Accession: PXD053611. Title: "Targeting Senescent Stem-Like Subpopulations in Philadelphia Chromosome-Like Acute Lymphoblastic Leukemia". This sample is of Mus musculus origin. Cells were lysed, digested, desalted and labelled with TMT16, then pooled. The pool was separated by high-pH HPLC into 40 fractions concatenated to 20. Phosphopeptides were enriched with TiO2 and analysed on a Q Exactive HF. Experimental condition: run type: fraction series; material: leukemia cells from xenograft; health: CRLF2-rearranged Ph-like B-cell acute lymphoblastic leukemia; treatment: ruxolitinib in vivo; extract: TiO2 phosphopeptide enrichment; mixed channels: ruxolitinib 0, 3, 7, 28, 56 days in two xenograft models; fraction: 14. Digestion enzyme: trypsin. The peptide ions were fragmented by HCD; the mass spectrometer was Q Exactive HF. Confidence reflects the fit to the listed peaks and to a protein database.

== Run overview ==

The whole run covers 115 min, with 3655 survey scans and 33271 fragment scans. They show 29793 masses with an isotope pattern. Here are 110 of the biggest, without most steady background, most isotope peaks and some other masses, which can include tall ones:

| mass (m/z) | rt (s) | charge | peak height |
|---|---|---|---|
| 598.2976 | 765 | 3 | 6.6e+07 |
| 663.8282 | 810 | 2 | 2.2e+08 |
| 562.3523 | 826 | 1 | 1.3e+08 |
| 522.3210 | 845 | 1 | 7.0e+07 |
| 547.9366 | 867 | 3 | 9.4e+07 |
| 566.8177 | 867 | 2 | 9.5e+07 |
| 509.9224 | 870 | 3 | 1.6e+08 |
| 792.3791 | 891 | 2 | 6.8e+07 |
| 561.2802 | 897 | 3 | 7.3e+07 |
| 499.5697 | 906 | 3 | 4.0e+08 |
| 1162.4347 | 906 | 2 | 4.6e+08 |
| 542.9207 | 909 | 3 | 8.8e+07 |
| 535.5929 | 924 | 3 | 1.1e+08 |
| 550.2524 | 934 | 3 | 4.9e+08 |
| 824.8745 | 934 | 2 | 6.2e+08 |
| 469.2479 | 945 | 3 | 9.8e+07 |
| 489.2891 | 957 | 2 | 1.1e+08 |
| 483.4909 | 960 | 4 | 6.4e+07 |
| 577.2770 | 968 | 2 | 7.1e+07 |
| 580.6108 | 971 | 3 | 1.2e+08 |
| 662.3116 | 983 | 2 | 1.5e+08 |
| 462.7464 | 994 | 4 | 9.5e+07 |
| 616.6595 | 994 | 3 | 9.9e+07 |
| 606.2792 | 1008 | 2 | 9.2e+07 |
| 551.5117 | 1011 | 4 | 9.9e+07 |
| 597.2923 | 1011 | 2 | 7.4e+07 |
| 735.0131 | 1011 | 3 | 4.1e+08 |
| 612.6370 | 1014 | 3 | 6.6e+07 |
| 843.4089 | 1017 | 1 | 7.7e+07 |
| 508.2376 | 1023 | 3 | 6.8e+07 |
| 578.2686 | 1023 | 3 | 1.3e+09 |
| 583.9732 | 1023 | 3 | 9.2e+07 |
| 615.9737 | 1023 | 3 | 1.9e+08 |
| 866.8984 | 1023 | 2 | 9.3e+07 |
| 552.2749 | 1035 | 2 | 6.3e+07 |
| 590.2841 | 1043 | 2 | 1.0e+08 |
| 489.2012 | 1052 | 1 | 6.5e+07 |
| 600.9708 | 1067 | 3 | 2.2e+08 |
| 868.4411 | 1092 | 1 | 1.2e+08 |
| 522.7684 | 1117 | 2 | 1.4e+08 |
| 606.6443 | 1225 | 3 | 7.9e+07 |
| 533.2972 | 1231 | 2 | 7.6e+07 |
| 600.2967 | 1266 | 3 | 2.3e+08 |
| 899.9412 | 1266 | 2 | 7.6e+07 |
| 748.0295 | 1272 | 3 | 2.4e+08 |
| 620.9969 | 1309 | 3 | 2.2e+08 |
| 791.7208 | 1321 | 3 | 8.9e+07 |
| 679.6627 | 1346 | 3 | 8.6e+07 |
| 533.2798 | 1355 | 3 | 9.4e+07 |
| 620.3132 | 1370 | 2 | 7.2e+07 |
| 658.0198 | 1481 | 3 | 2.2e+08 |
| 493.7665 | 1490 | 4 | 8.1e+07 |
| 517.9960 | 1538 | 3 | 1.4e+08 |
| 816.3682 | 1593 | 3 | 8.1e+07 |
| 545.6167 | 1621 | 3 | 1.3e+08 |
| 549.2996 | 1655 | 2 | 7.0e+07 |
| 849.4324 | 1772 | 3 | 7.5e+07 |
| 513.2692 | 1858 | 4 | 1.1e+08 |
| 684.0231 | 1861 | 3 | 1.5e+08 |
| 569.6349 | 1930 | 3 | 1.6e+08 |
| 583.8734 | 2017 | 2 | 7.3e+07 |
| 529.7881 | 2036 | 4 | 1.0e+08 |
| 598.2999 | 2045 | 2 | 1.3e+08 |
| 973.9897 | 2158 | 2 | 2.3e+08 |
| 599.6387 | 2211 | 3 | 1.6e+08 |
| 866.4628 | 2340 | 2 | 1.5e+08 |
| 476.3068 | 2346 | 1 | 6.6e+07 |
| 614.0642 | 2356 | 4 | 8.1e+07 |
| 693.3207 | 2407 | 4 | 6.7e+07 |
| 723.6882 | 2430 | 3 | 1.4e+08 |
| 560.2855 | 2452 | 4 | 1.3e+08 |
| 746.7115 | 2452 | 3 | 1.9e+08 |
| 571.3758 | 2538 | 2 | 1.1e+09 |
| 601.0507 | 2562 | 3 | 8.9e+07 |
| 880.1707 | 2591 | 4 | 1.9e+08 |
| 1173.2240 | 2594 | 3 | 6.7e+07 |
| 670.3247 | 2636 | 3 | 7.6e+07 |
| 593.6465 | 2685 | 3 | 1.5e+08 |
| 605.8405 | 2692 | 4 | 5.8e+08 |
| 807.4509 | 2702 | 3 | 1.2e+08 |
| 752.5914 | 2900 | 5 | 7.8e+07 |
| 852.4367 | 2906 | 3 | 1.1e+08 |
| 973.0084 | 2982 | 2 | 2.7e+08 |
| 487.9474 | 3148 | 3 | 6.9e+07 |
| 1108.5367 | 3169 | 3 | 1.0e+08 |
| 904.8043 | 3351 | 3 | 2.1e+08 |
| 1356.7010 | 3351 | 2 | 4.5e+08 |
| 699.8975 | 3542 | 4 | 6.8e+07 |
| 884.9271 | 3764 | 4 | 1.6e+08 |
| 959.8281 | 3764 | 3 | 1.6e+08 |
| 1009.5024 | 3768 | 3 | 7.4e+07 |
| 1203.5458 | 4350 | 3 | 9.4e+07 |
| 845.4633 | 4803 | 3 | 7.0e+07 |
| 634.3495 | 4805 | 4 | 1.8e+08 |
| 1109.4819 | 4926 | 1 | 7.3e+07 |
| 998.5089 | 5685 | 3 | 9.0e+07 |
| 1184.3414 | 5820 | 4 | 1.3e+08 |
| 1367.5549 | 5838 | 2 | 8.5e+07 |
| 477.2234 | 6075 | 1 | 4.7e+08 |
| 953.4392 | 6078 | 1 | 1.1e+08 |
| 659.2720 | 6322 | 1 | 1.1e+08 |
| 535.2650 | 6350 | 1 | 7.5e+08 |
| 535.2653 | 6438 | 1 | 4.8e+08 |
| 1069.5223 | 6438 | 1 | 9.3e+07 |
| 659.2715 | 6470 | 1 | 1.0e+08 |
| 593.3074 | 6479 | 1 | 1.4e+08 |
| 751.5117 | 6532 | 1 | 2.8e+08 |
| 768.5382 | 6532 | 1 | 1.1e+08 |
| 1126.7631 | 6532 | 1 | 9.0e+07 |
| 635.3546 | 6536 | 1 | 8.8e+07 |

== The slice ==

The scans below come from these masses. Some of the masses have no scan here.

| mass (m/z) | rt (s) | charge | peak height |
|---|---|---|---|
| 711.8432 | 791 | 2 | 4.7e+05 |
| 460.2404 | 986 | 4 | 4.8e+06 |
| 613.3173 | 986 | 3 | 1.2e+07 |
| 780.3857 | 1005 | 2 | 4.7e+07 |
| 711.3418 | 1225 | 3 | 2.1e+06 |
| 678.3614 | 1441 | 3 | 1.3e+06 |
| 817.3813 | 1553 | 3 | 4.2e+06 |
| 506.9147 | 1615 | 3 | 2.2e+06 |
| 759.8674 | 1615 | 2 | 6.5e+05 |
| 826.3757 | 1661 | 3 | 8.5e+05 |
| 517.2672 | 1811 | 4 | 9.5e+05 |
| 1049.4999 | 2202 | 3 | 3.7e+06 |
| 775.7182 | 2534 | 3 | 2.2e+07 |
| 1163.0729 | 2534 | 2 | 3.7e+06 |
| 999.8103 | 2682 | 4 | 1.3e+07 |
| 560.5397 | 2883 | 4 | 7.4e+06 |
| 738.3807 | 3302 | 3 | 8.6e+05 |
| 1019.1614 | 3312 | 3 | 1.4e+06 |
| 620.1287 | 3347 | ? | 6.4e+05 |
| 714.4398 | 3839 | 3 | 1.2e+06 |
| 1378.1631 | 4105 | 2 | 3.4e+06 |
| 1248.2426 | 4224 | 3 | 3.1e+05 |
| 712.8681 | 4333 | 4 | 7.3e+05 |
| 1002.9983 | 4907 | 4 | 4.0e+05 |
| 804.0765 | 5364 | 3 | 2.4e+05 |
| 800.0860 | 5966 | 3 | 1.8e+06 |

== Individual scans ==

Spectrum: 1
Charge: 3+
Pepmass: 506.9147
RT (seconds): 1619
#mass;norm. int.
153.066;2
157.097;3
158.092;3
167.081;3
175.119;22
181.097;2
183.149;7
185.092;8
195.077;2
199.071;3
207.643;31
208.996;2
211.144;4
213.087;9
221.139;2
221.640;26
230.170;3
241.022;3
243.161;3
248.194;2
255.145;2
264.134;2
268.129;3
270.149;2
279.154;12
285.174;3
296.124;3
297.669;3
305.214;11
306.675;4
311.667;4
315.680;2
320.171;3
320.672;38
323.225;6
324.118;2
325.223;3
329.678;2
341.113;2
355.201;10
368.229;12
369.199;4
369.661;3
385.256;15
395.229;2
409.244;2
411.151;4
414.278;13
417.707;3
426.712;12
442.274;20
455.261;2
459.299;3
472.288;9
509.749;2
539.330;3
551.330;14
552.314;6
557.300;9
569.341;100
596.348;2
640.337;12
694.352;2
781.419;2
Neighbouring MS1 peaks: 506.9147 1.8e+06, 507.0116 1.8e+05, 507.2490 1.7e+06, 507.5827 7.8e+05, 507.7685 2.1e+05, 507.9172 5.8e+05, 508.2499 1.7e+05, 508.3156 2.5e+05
Identified fragments: [(175.12, "y_1 +R"), (569.34, "y_5"), (285.17, "y_5²⁺"), (781.42, "y_7 +PD"), (442.27, "b_1 +(+304.21)-H"), (221.64, "b_1²⁺"), (557.30, "b_2 +D"), (279.15, "b_2²⁺"), (369.66, "b_3²⁺ +T(+79.97)"), (158.09, "y_1-NH3"), (255.15, "y_2-NH3"), (551.33, "y_5-H2O"), (552.31, "y_5-NH3"), (270.15, "b_2-H2O²⁺"), (640.34, "b_3-H3PO4"), (320.67, "b_3-H3PO4²⁺"), (369.20, "b_4-H3PO4²⁺"), (426.71, "b_5-H3PO4²⁺"), (414.28, "a_1"), (157.10, "internal SP-CO"), (167.08, "internal SP-H2O"), (185.09, "internal SP"), (213.09, "internal PD"), (395.23, "internal LSPP"), (305.21, "whole tag")]
Top hit: (+304.21)-HDT(+79.97)PDLSPPR
Assignment confidence: 98%

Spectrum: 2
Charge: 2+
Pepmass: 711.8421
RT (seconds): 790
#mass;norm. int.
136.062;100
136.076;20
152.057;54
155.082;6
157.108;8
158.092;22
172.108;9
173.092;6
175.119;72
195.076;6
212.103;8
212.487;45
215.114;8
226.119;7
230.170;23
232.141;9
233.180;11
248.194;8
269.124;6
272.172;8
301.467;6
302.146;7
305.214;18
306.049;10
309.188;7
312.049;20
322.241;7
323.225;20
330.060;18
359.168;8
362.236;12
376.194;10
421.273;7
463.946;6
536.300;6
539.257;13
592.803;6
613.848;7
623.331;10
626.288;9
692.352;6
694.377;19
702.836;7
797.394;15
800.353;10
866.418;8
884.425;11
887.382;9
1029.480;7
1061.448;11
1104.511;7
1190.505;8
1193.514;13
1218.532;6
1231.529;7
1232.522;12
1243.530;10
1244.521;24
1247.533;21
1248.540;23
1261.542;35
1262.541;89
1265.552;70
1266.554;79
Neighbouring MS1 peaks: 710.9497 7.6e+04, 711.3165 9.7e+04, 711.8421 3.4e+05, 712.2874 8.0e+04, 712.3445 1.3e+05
Identified fragments: [(175.12, "y_1 +R"), (232.14, "y_2 +G"), (376.19, "y_4 +GS"), (539.26, "y_5 +Y"), (626.29, "y_6 +S"), (800.35, "y_8 +SS"), (887.38, "y_9 +S"), (1061.45, "y_11 +SS"), (362.24, "b_1 +(+304.21)-G"), (536.30, "b_3 +SS"), (623.33, "b_4 +S"), (797.39, "b_6 +SS"), (884.43, "b_7 +S"), (1104.51, "b_9 +YG"), (157.11, "y_1-H2O"), (158.09, "y_1-NH3"), (215.11, "y_2-NH3"), (302.15, "y_3-NH3"), (359.17, "y_4-NH3"), (692.35, "b_5-H2O"), (866.42, "b_7-H2O"), (1029.48, "b_8-H2O"), (421.27, "a_2"), (702.84, "precursor-H2O²⁺"), (136.08, "Y immonium"), (305.21, "whole tag")]
Top hit: (+304.21)-GSSSSSSYGSGR
Assignment confidence: 99%

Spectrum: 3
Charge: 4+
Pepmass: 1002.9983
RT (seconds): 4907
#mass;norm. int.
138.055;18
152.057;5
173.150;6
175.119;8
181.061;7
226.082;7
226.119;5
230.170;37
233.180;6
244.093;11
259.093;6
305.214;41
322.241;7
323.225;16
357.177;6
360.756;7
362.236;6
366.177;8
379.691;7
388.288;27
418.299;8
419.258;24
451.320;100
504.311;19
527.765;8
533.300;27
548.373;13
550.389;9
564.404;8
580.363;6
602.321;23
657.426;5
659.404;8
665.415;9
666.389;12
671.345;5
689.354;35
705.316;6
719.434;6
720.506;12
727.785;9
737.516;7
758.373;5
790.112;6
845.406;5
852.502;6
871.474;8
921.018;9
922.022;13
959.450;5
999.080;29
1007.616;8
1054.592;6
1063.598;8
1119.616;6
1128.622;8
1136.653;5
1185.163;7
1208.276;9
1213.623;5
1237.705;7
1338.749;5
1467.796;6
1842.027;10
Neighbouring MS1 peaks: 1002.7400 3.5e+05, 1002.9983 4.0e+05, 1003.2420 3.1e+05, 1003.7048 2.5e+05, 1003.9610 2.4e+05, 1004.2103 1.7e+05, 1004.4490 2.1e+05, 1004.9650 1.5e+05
Identified fragments: [(451.32, "y_1 +K(+304.21)"), (720.51, "y_3 +LR"), (360.76, "y_3²⁺"), (1007.62, "y_6 +GTE"), (504.31, "y_6²⁺"), (1136.65, "y_7 +E"), (1237.71, "y_8 +T"), (1338.75, "y_9 +T"), (1467.80, "y_10 +E"), (999.08, "y_12²⁺ +PK(+304.21)"), (666.39, "y_12³⁺"), (1063.60, "y_13²⁺ +E"), (790.11, "y_15³⁺ +LE"), (419.26, "b_1 +(+304.21)-N"), (533.30, "b_2 +N"), (1054.59, "y_13-H2O²⁺"), (602.32, "b_3-H3PO4"), (689.35, "b_4-H3PO4"), (226.08, "internal EN-H2O"), (244.09, "internal EN"), (259.09, "internal EE"), (357.18, "internal NIE"), (659.40, "internal EPK(+304.21)"), (305.21, "whole tag")]
Top hit: (+304.21)-NNS(+79.97)SSS(+79.97)NIENELEEPK(+304.21)ETTEGTELRK(+304.21) with an M+1 precursor
Assignment confidence: 35%
Other candidates: (+304.21)-NNS(+79.97)SS(+79.97)SNIENELEEPK(+304.21)ETTEGTELRK(+304.21) with an M+1 precursor, 25%; (+304.21)-NNSS(+79.97)SS(+79.97)NIENELEEPK(+304.21)ETTEGTELRK(+304.21) with an M+1 precursor, 10%; (+304.21)-NNSS(+79.97)S(+79.97)SNIENELEEPK(+304.21)ETTEGTELRK(+304.21) with an M+1 precursor, 10%; something unlisted, 20%
Positional isomers that this scan does not fully resolve.

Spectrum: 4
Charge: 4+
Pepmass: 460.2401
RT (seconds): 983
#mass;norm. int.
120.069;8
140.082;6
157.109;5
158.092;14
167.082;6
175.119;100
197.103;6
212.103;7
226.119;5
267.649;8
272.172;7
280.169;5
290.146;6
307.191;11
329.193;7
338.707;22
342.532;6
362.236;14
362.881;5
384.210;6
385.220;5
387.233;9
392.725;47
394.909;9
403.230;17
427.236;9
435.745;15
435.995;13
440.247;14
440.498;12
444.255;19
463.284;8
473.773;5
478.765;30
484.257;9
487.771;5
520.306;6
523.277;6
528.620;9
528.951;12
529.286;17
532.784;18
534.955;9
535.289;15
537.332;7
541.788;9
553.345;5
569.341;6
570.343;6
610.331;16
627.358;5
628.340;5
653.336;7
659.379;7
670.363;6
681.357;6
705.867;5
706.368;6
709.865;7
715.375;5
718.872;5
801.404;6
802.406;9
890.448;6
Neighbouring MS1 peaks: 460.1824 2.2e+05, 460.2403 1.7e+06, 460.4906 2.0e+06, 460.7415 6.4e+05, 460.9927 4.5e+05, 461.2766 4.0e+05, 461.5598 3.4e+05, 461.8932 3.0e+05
Identified fragments: [(175.12, "y_1 +R"), (290.15, "y_2 +D"), (403.23, "y_3 +L"), (280.17, "y_4²⁺ +R"), (392.73, "y_6²⁺ +PQ"), (362.24, "b_1 +(+304.21)-G"), (463.28, "b_2 +T"), (520.31, "b_3 +G"), (338.71, "b_4²⁺ +R"), (387.23, "b_5²⁺ +P"), (444.26, "b_6²⁺ +N"), (157.11, "y_1-H2O"), (158.09, "y_1-NH3"), (385.22, "y_3-H2O"), (670.36, "y_5-NH3"), (384.21, "y_6-NH3²⁺"), (427.24, "y_7-H3PO4²⁺"), (484.26, "y_8-H3PO4²⁺"), (532.78, "y_9-H3PO4²⁺"), (659.38, "b_4-NH3"), (478.77, "b_7-H3PO4²⁺"), (435.75, "precursor-H3PO4⁴⁺"), (212.10, "internal PN"), (226.12, "internal PQ"), (610.33, "internal PQRLD"), (436.00, "precursor-H3PO4⁴⁺ iso1")]
Top hit: (+304.21)-GTGRPNS(+79.97)PQRLDR
Assignment confidence: 99%

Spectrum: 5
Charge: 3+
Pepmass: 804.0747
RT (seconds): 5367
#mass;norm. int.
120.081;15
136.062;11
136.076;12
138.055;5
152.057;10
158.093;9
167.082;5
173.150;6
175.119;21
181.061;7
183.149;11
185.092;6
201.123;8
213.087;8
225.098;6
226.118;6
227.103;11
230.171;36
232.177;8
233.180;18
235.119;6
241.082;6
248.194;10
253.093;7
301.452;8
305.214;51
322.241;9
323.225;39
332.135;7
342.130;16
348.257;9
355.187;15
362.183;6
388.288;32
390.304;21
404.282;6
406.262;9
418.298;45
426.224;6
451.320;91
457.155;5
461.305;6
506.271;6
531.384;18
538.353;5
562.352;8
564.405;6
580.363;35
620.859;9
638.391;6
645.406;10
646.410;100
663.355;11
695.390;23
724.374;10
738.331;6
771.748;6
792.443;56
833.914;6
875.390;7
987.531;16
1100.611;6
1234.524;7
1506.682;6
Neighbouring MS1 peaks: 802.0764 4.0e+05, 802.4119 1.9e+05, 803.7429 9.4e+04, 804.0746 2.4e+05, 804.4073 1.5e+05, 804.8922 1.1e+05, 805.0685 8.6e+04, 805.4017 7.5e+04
Identified fragments: [(451.32, "y_1 +K(+304.21)"), (580.36, "y_2 +E"), (695.39, "y_3 +D"), (792.44, "y_4 +P"), (418.30, "b_1 +(+304.21)-L"), (531.38, "b_2 +L"), (646.41, "b_3 +D"), (987.53, "b_6 +PED"), (1100.61, "b_7 +I"), (562.35, "y_2-H2O"), (663.36, "y_9-H3PO4²⁺"), (833.91, "y_12-H3PO4²⁺"), (390.30, "a_1"), (185.09, "internal DP-CO"), (213.09, "internal DP"), (225.10, "internal DH-CO"), (227.10, "internal PE"), (235.12, "internal HP"), (253.09, "internal DH"), (342.13, "internal DPE"), (457.16, "internal DPED"), (305.21, "whole tag")]
Top hit: (+304.21)-LLDPEDIS(+79.97)VDHPDEK(+304.21)
Assignment confidence: 98%

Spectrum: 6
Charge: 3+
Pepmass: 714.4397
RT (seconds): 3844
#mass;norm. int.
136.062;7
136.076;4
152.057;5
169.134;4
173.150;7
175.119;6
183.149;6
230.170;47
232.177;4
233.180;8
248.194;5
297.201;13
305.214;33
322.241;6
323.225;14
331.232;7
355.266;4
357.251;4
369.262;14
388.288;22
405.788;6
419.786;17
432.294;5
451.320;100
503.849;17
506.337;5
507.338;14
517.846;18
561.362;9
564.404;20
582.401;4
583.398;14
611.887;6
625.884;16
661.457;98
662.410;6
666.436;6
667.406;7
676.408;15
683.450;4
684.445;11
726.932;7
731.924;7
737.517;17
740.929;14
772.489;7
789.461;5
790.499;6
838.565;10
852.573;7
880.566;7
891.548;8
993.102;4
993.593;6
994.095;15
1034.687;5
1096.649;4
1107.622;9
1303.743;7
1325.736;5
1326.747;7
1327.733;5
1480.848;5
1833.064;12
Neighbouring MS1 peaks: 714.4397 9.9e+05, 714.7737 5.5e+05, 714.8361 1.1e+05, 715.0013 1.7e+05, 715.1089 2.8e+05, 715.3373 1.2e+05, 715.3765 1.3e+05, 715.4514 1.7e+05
Identified fragments: [(451.32, "y_1 +K(+304.21)"), (564.40, "y_2 +L"), (661.46, "y_3 +P"), (331.23, "y_3²⁺"), (790.50, "y_4 +E"), (891.55, "y_5 +T"), (1107.62, "y_7 +SE"), (1303.74, "y_9 +PV"), (737.52, "b_1 +(+304.21)-K(+304.21)"), (369.26, "b_1²⁺"), (838.57, "b_2 +T"), (419.79, "b_2²⁺"), (1034.69, "b_4 +PV"), (517.85, "b_4²⁺"), (561.36, "b_5²⁺ +S"), (625.88, "b_6²⁺ +E"), (676.41, "b_7²⁺ +T"), (1480.85, "b_8 +E"), (740.93, "b_8²⁺"), (789.46, "b_9²⁺ +P"), (772.49, "y_4-H2O"), (667.41, "b_7-H2O²⁺"), (731.92, "b_8-H2O²⁺"), (305.21, "whole tag")]
Top hit: (+304.21)-K(+304.21)TPVSETEPLK(+304.21)
Assignment confidence: 99%

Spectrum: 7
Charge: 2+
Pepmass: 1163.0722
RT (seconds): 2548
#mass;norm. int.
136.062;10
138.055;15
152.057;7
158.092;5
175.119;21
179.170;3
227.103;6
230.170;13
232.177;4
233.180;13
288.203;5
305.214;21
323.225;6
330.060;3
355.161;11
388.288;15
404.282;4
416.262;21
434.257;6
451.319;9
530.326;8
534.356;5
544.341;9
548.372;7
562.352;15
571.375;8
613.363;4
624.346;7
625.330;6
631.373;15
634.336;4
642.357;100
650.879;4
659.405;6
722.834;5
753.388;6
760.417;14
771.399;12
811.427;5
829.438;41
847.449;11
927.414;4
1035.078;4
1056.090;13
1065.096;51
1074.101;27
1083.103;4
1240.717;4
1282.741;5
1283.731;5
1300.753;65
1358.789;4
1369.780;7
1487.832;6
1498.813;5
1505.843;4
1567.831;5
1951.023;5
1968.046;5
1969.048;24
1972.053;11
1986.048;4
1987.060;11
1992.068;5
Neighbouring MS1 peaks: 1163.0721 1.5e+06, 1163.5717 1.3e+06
Identified fragments: [(175.12, "y_1 +R"), (288.20, "y_2 +L"), (416.26, "y_3 +Q"), (642.36, "y_5 +PE"), (771.40, "y_6 +E"), (1300.75, "y_8 +PK(+304.21)"), (650.88, "y_8²⁺"), (562.35, "b_2 +(+42.01)-SK(+304.21)"), (158.09, "y_1-NH3"), (624.35, "y_5-H2O"), (625.33, "y_5-NH3"), (753.39, "y_6-H2O"), (1282.74, "y_8-H2O"), (1283.73, "y_8-NH3"), (1369.78, "y_9-H3PO4"), (1498.81, "y_10-H3PO4"), (544.34, "b_2-H2O"), (631.37, "b_3-H3PO4"), (760.42, "b_4-H3PO4"), (927.41, "b_5-H3PO4"), (534.36, "a_2"), (227.10, "internal EP"), (355.16, "internal PEQ"), (659.41, "internal PK(+304.21)E"), (305.21, "whole tag")]
Top hit: (+42.01)-SK(+304.21)S(+79.97)ES(+79.97)PK(+304.21)EPEQLR
Assignment confidence: 98%

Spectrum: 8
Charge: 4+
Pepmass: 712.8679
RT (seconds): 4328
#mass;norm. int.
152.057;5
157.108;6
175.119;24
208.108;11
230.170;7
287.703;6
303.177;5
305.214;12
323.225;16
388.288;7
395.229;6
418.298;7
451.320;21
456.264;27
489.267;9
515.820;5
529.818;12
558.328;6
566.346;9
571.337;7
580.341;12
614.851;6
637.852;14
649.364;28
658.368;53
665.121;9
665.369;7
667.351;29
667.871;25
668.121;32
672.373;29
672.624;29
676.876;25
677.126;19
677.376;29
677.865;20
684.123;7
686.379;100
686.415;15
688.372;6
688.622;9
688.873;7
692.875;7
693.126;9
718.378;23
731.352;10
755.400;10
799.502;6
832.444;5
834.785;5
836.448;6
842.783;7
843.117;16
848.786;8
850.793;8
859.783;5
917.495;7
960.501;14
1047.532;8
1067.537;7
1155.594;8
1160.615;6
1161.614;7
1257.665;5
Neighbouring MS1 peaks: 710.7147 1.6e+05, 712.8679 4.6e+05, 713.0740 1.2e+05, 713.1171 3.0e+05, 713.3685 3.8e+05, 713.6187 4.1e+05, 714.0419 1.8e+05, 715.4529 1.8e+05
Identified fragments: [(175.12, "y_1 +R"), (303.18, "y_2 +Q"), (731.35, "y_6"), (718.38, "y_13²⁺"), (418.30, "b_1 +(+304.21)-L"), (287.70, "b_2²⁺ +R"), (529.82, "b_7²⁺"), (580.34, "b_8²⁺ +T"), (157.11, "y_1-H2O"), (667.35, "y_6-CH4SO"), (686.38, "y_13-CH4SO²⁺"), (686.42, "b_3-NH3"), (799.50, "b_4-NH3"), (571.34, "b_8-H2O²⁺"), (614.85, "b_9-H2O²⁺"), (658.37, "b_10-H3PO4²⁺"), (688.37, "precursor-H3PO4⁴⁺"), (395.23, "internal PPLS"), (305.21, "whole tag"), (688.62, "precursor-H3PO4⁴⁺ iso1"), (688.87, "precursor-H3PO4⁴⁺ iso2")]
Top hit: (+304.21)-LRELAGNTSS(+79.97)PPLSPGRPSPM(+15.99)QR
Assignment confidence: 60%
Other candidates: (+304.21)-LRELAGNTS(+79.97)SPPLSPGRPSPM(+15.99)QR, 20%; (+304.21)-LRELAGNT(+79.97)SSPPLSPGRPSPM(+15.99)QR, 5%
Positional isomers that this scan does not fully resolve.

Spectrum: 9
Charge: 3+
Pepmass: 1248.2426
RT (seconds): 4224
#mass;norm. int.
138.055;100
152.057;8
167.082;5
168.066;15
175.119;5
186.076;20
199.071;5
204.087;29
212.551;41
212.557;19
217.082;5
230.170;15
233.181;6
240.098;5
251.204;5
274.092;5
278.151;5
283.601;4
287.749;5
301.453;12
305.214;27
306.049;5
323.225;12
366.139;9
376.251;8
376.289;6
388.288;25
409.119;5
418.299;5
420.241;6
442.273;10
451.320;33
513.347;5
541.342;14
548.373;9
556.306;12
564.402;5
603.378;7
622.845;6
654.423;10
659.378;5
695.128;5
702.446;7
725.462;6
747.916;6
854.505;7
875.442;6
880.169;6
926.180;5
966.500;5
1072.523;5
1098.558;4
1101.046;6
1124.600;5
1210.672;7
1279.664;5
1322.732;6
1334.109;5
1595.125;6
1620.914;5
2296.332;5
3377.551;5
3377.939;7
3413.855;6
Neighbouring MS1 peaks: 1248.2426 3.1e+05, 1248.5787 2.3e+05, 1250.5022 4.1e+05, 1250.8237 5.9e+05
Identified fragments: [(451.32, "y_1 +K(+304.21)"), (1098.56, "y_7"), (442.27, "b_1 +(+304.21)-H"), (541.34, "b_2 +V"), (654.42, "b_3 +I"), (725.46, "b_4 +A"), (854.51, "b_5 +E"), (556.31, "b_7²⁺ +QE"), (1210.67, "b_8 +V"), (513.35, "a_2"), (305.21, "whole tag")]
Top hit: (+304.21)-HVIAEQEVM(+15.99)ET(+79.97)NQVES(+79.97)IEPSENETSK(+304.21) with an M+1 precursor
Assignment confidence: 30%
Other candidates: (+304.21)-HVIAEQEVM(+15.99)ETNQVESIEPS(+79.97)ENETS(+79.97)K(+304.21) with an M+1 precursor, 20%; (+304.21)-HVIAEQEVM(+15.99)ETNQVESIEPSENET(+79.97)S(+79.97)K(+304.21) with an M+1 precursor, 10%; (+304.21)-HVIAEQEVM(+15.99)ETNQVES(+79.97)IEPS(+79.97)ENETSK(+304.21) with an M+1 precursor, 5%; something unlisted, 35%
Positional isomers that this scan does not fully resolve.

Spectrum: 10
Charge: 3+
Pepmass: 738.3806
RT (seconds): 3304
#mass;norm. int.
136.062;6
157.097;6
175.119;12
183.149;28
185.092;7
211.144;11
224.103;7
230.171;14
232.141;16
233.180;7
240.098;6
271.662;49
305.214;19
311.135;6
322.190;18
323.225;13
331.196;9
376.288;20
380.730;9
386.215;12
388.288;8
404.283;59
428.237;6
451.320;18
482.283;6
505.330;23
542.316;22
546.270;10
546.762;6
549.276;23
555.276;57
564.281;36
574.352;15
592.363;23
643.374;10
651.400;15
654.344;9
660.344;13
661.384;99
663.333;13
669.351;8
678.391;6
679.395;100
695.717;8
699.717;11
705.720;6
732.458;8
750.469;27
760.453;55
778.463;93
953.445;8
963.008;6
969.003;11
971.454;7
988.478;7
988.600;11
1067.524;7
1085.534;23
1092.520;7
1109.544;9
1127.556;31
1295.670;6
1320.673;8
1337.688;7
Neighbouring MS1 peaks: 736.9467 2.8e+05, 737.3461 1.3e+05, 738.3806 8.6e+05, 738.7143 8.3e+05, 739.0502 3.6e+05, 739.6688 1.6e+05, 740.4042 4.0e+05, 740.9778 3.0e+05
Identified fragments: [(175.12, "y_1 +R"), (232.14, "y_2 +G"), (404.28, "b_1 +(+304.21)-V"), (505.33, "b_2 +T"), (592.36, "b_3 +S"), (679.40, "b_4 +S"), (778.46, "b_5 +V"), (988.60, "b_7 +PL"), (1127.56, "y_12-H3PO4"), (564.28, "y_12-H3PO4²⁺"), (1337.69, "y_14-H3PO4"), (669.35, "y_14-H3PO4²⁺"), (574.35, "b_3-H2O"), (661.38, "b_4-H2O"), (760.45, "b_5-H2O"), (376.29, "a_1"), (651.40, "a_4"), (750.47, "a_5"), (705.72, "precursor-H3PO4³⁺"), (157.10, "internal PS-CO"), (183.15, "internal PL-CO"), (185.09, "internal PS"), (211.14, "internal PL"), (305.21, "whole tag")]
Top hit: (+304.21)-VTSSVPLPSGGTSS(+79.97)PSRGR
Assignment confidence: 30%
Other candidates: (+304.21)-VTSSVPLPSGGTSSPS(+79.97)RGR, 20%; (+304.21)-VTSSVPLPSGGTS(+79.97)SPSRGR, 15%; (+304.21)-VTSSVPLPS(+79.97)GGTSSPSRGR, 15%; something unlisted, 20%
Positional isomers that this scan does not fully resolve.

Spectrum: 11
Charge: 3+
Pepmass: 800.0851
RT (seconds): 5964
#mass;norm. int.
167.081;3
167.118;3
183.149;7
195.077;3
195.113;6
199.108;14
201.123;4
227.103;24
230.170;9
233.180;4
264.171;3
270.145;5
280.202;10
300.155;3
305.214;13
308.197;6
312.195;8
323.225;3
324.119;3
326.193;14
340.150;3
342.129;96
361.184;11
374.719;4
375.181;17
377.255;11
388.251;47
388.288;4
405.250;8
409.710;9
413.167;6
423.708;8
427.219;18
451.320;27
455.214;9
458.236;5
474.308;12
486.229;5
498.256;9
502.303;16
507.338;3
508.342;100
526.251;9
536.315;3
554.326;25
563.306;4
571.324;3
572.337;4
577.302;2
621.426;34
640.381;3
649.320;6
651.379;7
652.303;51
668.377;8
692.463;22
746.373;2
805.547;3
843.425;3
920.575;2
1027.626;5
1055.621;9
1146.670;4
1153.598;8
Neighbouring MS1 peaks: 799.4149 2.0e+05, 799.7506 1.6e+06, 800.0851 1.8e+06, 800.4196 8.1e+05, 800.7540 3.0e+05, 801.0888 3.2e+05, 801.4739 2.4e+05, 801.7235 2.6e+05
Identified fragments: nothing assigned
Top hit: unknown

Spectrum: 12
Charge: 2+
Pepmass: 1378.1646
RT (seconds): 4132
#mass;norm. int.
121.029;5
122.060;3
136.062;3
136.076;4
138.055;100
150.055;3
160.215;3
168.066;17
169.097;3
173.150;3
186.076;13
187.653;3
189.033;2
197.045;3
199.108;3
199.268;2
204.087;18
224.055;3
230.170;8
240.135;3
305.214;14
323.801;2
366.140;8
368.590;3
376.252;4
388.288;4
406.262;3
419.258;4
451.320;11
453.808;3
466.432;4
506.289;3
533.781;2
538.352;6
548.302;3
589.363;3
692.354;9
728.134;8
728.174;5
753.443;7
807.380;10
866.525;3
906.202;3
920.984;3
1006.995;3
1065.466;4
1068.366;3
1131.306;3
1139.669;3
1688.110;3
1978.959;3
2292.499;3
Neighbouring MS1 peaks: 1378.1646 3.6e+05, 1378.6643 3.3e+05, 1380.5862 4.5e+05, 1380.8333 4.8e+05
Identified fragments: [(451.32, "y_1 +K(+304.21)"), (538.35, "y_2 +S"), (753.44, "y_4 +SQ"), (866.53, "y_5 +L"), (419.26, "b_1 +(+304.21)-N"), (506.29, "b_2 +S"), (692.35, "b_4 +AD"), (807.38, "b_5 +D"), (1065.47, "b_7 +EE"), (305.21, "whole tag")]
Top hit: (+304.21)-NSADDEELTNDS(+79.97)LTLSQSK(+304.21)
Assignment confidence: 50%
Other candidates: (+304.21)-NSADDEELT(+79.97)NDSLTLSQSK(+304.21), 25%; (+304.21)-NSADDEELTNDSLT(+79.97)LSQSK(+304.21), 20%
Positional isomers that this scan does not fully resolve.

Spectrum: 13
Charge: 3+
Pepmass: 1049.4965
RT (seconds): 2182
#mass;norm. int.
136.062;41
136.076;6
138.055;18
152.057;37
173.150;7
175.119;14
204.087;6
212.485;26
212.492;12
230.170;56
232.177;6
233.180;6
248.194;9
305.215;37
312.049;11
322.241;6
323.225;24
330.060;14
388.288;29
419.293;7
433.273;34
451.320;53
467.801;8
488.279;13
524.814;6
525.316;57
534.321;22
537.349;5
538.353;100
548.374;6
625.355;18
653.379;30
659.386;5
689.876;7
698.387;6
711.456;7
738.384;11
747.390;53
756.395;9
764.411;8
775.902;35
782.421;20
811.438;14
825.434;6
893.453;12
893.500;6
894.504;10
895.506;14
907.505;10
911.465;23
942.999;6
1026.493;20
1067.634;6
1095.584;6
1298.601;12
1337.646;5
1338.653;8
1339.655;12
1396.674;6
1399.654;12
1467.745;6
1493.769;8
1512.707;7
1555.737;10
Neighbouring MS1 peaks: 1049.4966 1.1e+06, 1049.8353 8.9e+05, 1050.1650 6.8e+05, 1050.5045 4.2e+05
Identified fragments: [(451.32, "y_1 +K(+304.21)"), (538.35, "y_2 +S"), (653.38, "y_3 +D"), (782.42, "y_4 +E"), (911.47, "y_5 +E"), (1026.49, "y_6 +D"), (1298.60, "y_9 +GSQ"), (1399.65, "y_10 +T"), (1555.74, "y_12 +GV"), (433.27, "b_1 +(+304.21)-Q"), (764.41, "y_4-H2O"), (893.45, "y_5-H2O"), (467.80, "b_3-H3PO4²⁺"), (525.32, "b_4-H3PO4²⁺"), (625.36, "b_6-H3PO4²⁺"), (689.88, "b_7-H3PO4²⁺"), (1493.77, "b_8-H3PO4"), (747.39, "b_8-H3PO4²⁺"), (775.90, "b_9-H3PO4²⁺"), (825.43, "b_10-H3PO4²⁺"), (305.22, "whole tag")]
Top hit: (+304.21)-QK(+304.21)S(+79.97)DAEEDGVTGSQDEEDSK(+304.21)
Assignment confidence: 99%

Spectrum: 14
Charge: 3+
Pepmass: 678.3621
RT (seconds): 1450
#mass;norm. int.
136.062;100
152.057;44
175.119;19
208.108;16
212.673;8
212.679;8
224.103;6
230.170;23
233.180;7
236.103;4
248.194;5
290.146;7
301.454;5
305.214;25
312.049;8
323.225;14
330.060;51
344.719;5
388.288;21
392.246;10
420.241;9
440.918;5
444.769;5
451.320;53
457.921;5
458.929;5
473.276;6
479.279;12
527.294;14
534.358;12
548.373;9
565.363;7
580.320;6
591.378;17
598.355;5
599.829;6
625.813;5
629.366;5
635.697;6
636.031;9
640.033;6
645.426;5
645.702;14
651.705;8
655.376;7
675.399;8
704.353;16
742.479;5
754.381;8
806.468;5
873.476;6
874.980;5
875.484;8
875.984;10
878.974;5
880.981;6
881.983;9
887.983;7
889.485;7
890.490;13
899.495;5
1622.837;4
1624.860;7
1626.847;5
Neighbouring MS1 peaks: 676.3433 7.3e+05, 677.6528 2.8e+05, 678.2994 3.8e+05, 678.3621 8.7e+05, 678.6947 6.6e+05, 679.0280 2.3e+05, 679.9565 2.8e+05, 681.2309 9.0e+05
Identified fragments: [(451.32, "y_1 +K(+304.21)"), (565.36, "y_2 +N"), (392.25, "b_1 +(+304.21)-S"), (479.28, "b_2 +S"), (675.40, "b_4 +PV"), (473.28, "b_6²⁺ +NR"), (806.47, "y_5-H3PO4"), (599.83, "b_9-H3PO4²⁺"), (645.70, "precursor-H3PO4³⁺"), (305.21, "whole tag")]
Top hit: (+304.21)-SSPVNRPSS(+79.97)ATNK(+304.21)
Assignment confidence: 75%
Other candidates: (+304.21)-SSPVNRPS(+79.97)SATNK(+304.21), 15%; (+304.21)-SSPVNRPSSAT(+79.97)NK(+304.21), 5%
Positional isomers that this scan does not fully resolve.

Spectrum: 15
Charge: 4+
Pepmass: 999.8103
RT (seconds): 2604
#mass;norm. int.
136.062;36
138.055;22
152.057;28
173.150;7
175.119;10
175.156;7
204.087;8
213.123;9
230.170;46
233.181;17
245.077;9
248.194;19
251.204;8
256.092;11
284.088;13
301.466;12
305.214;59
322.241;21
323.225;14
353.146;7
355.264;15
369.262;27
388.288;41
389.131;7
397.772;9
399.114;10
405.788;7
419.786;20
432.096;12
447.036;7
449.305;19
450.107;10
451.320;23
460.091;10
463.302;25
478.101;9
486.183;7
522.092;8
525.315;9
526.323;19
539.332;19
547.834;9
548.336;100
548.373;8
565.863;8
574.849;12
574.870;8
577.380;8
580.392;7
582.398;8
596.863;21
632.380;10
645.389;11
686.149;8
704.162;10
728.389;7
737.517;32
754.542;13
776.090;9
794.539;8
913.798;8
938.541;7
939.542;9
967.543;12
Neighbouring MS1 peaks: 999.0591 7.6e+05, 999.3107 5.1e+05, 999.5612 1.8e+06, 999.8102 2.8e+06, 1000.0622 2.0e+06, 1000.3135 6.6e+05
Identified fragments: nothing assigned
Top hit: no confident match

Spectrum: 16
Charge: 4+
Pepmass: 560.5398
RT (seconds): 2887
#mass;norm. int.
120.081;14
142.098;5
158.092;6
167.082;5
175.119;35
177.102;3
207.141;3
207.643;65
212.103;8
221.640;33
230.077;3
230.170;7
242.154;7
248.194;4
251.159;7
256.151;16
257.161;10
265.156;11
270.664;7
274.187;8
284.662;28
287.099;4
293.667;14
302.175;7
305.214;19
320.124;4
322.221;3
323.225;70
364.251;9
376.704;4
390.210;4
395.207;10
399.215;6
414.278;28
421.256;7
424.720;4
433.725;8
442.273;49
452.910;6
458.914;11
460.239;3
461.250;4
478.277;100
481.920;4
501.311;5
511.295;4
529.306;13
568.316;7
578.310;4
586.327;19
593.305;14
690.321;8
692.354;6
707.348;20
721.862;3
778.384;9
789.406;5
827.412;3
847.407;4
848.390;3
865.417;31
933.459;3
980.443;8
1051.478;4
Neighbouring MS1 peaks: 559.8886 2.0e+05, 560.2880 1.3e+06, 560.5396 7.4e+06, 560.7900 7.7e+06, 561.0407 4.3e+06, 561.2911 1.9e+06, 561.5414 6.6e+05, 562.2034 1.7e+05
Identified fragments: [(175.12, "y_1 +R"), (395.21, "y_3 +YG"), (390.21, "y_7²⁺"), (827.41, "y_12²⁺"), (442.27, "b_1 +(+304.21)-H"), (221.64, "b_1²⁺"), (529.31, "b_2 +S"), (265.16, "b_2²⁺"), (586.33, "b_3 +G"), (293.67, "b_3²⁺"), (158.09, "y_1-NH3"), (424.72, "y_8-H3PO4²⁺"), (847.41, "y_13-NH3²⁺"), (511.30, "b_2-H2O"), (256.15, "b_2-H2O²⁺"), (568.32, "b_3-H2O"), (284.66, "b_3-H2O²⁺"), (721.86, "b_8-H2O²⁺"), (414.28, "a_1"), (501.31, "a_2"), (305.21, "whole tag")]
Top hit: (+304.21)-HSGTSK(+304.21)SS(+79.97)SLPSYGR
Assignment confidence: 30%
Other candidates: (+304.21)-HSGTSK(+304.21)SSS(+79.97)LPSYGR, 20%; (+304.21)-HSGTSK(+304.21)SSSLPS(+79.97)YGR, 20%; (+304.21)-HSGTSK(+304.21)S(+79.97)SSLPSYGR, 15%; something unlisted, 15%
Positional isomers that this scan does not fully resolve.

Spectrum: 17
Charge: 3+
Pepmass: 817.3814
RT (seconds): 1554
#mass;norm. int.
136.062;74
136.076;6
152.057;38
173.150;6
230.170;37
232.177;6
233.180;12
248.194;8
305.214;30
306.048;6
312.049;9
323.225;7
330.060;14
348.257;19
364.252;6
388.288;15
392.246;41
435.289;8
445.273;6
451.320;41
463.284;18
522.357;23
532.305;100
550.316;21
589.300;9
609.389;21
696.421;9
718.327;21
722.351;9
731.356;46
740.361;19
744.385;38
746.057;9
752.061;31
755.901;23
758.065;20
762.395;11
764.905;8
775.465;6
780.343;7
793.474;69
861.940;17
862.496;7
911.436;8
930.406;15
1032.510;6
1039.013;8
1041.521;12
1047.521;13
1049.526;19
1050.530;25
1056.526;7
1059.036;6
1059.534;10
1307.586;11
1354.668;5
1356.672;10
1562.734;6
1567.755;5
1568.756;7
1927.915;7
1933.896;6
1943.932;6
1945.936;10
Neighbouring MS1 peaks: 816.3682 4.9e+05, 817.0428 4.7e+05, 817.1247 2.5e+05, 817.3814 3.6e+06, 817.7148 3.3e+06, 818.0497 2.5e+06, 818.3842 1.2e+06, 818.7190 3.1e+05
Identified fragments: [(451.32, "y_1 +K(+304.21)"), (522.36, "y_2 +A"), (609.39, "y_3 +S"), (696.42, "y_4 +S"), (793.47, "y_5 +P"), (392.25, "b_1 +(+304.21)-S"), (463.28, "b_2 +A"), (775.47, "y_5-H2O"), (862.50, "y_6-H3PO4"), (755.90, "y_11-H3PO4²⁺"), (861.94, "y_13-H3PO4²⁺"), (445.27, "b_2-H2O"), (532.31, "b_3-H3PO4"), (744.39, "b_5-H3PO4"), (589.30, "b_8-H3PO4²⁺"), (780.34, "b_11-H3PO4²⁺"), (364.25, "a_1"), (435.29, "a_2"), (136.08, "Y immonium"), (305.21, "whole tag")]
Top hit: (+304.21)-SAS(+79.97)PDYNRTNS(+79.97)PSSAK(+304.21)
Assignment confidence: 95%

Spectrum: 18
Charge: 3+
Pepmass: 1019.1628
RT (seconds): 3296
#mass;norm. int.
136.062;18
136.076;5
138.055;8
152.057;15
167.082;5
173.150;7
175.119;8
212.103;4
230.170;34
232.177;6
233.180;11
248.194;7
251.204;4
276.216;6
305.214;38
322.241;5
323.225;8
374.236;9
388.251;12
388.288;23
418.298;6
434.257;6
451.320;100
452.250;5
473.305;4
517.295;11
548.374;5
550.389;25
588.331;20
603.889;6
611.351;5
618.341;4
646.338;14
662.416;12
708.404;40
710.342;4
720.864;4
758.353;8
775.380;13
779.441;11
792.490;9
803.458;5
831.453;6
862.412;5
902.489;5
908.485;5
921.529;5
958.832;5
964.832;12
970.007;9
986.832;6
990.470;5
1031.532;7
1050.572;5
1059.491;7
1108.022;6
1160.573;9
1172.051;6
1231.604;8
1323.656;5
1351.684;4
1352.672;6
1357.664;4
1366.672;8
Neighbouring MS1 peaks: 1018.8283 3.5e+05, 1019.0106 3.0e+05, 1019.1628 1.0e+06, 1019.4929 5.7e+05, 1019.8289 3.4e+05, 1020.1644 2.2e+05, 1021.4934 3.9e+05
Identified fragments: [(451.32, "y_1 +K(+304.21)"), (550.39, "y_2 +V"), (792.49, "y_4 +NQ"), (921.53, "y_5 +E"), (1050.57, "y_6 +E"), (452.25, "b_1 +(+304.21)-M(+15.99)"), (710.34, "b_3 +EE"), (517.30, "b_2-CH4SO"), (646.34, "b_3-CH4SO"), (775.38, "b_4-CH4SO"), (305.21, "whole tag")]
Top hit: (+304.21)-M(+15.99)EEES(+79.97)QSQGRDLTLEENQVK(+304.21) with an M+1 precursor
Assignment confidence: 50%
Other candidates: (+304.21)-M(+15.99)EEESQS(+79.97)QGRDLTLEENQVK(+304.21) with an M+1 precursor, 15%; (+304.21)-M(+15.99)EEESQSQGRDLT(+79.97)LEENQVK(+304.21) with an M+1 precursor, 10%; something unlisted, 25%
Positional isomers that this scan does not fully resolve.

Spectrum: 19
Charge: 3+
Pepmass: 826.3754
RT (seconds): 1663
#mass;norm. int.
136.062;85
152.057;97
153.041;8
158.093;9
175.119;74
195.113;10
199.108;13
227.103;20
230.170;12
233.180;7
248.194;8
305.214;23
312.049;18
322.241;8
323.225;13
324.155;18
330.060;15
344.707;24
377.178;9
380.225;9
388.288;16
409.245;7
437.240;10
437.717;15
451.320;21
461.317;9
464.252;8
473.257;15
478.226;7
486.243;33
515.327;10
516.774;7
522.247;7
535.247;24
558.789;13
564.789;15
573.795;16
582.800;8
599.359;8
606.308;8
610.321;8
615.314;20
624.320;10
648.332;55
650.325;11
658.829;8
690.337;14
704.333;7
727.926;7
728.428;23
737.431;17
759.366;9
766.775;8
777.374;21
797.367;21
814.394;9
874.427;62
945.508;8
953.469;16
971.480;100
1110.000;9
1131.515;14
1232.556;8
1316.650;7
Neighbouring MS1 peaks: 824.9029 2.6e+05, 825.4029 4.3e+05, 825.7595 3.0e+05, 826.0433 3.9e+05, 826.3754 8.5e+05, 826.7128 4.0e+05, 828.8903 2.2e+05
Identified fragments: nothing assigned
Top hit: no confident match

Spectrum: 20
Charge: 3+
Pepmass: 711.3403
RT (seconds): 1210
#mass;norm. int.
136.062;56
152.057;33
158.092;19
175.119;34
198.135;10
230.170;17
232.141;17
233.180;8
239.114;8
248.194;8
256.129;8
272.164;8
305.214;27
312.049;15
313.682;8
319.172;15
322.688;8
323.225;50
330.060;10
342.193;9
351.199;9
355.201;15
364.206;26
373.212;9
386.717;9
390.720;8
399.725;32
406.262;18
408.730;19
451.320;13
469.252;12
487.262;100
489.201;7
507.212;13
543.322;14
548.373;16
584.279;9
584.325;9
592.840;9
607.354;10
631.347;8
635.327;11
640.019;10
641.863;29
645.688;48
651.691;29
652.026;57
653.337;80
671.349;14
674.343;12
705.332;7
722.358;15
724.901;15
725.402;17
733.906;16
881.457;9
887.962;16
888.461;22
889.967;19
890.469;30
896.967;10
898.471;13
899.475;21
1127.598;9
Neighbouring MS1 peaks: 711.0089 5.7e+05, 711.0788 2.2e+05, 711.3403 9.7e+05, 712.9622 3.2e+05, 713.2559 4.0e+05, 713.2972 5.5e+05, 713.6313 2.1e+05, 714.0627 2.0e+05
Identified fragments: [(175.12, "y_1 +R"), (232.14, "y_2 +G"), (319.17, "y_3 +S"), (373.21, "y_6²⁺ +RNR"), (408.73, "y_7²⁺ +A"), (158.09, "y_1-NH3"), (364.21, "y_6-H2O²⁺"), (399.73, "y_7-H2O²⁺"), (705.33, "precursor-NH3³⁺"), (305.21, "whole tag")]
Top hit: (+304.21)-GQNAS(+79.97)GGNTGSARNRSGR with an M+1 precursor
Assignment confidence: 40%
Other candidates: (+304.21)-GQNASGGNTGS(+79.97)ARNRSGR with an M+1 precursor, 5%; something unlisted, 55%
Positional isomers that this scan does not fully resolve.

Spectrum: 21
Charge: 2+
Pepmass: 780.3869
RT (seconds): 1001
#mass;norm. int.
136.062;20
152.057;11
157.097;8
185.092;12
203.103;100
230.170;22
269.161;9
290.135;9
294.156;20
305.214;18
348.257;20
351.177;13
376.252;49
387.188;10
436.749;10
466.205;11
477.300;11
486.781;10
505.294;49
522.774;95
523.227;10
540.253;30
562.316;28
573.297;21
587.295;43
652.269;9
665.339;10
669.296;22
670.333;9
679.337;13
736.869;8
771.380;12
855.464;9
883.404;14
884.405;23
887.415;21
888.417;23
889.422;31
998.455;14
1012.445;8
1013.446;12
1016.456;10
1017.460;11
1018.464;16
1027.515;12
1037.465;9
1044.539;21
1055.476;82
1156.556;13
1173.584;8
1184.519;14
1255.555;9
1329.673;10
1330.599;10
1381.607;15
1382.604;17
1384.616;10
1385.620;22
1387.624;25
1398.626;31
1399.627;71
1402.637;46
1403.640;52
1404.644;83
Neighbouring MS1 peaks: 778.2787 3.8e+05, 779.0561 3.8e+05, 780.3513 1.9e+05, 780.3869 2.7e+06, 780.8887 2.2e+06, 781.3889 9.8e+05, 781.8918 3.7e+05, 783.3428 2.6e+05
Identified fragments: nothing assigned
Top hit: no reliable match

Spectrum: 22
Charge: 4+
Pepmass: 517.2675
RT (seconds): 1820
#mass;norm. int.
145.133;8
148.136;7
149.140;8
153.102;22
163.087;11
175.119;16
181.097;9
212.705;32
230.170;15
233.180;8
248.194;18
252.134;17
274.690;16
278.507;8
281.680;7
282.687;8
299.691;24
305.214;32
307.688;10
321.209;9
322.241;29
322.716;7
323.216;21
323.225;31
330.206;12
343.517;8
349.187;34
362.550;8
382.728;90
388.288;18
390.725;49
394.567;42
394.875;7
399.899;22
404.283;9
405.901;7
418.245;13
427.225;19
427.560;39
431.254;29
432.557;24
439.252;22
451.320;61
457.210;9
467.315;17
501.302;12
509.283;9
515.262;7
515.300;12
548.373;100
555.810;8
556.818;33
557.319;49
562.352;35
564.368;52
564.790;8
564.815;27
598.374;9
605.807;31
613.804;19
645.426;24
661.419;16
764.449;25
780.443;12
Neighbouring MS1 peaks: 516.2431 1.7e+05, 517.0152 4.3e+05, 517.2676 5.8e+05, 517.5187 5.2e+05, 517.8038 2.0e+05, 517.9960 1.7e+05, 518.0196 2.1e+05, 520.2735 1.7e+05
Identified fragments: nothing assigned
Top hit: no peptide assigned

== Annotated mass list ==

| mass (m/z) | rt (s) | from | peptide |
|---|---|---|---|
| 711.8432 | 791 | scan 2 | (+304.21)-GSSSSSSYGSGR |
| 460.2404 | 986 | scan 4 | (+304.21)-GTGRPNS(+79.97)PQRLDR |
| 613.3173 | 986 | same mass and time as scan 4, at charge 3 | (+304.21)-GTGRPNS(+79.97)PQRLDR |
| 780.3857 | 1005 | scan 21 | no label |
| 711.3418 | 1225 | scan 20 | (+304.21)-GQNAS(+79.97)GGNTGSARNRSGR with an M+1 precursor (only a guess) |
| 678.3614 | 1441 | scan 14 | (+304.21)-SSPVNRPSS(+79.97)ATNK(+304.21) (site uncertain) |
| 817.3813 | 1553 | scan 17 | (+304.21)-SAS(+79.97)PDYNRTNS(+79.97)PSSAK(+304.21) |
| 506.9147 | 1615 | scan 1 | (+304.21)-HDT(+79.97)PDLSPPR |
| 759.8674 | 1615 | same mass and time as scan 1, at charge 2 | (+304.21)-HDT(+79.97)PDLSPPR |
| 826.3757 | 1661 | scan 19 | no label |
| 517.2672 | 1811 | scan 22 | no label |
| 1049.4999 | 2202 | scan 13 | (+304.21)-QK(+304.21)S(+79.97)DAEEDGVTGSQDEEDSK(+304.21) |
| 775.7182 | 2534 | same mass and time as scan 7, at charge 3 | (+42.01)-SK(+304.21)S(+79.97)ES(+79.97)PK(+304.21)EPEQLR |
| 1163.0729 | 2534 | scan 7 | (+42.01)-SK(+304.21)S(+79.97)ES(+79.97)PK(+304.21)EPEQLR |
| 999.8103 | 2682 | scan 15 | no label |
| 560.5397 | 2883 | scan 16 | (+304.21)-HSGTSK(+304.21)SS(+79.97)SLPSYGR (site uncertain) |
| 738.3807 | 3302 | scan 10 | (+304.21)-VTSSVPLPSGGTSS(+79.97)PSRGR (only a guess) |
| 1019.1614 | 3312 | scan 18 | (+304.21)-M(+15.99)EEES(+79.97)QSQGRDLTLEENQVK(+304.21) with an M+1 precursor (only a guess) |
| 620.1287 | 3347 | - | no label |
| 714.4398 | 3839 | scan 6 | (+304.21)-K(+304.21)TPVSETEPLK(+304.21) |
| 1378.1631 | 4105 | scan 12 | (+304.21)-NSADDEELTNDS(+79.97)LTLSQSK(+304.21) (site uncertain) |
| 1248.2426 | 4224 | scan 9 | (+304.21)-HVIAEQEVM(+15.99)ET(+79.97)NQVES(+79.97)IEPSENETSK(+304.21) with an M+1 precursor (only a guess) |
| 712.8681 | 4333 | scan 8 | (+304.21)-LRELAGNTSS(+79.97)PPLSPGRPSPM(+15.99)QR (site uncertain) |
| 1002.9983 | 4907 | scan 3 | (+304.21)-NNS(+79.97)SSS(+79.97)NIENELEEPK(+304.21)ETTEGTELRK(+304.21) with an M+1 precursor (only a guess) |
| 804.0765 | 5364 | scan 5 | (+304.21)-LLDPEDIS(+79.97)VDHPDEK(+304.21) |
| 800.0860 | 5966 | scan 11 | no label |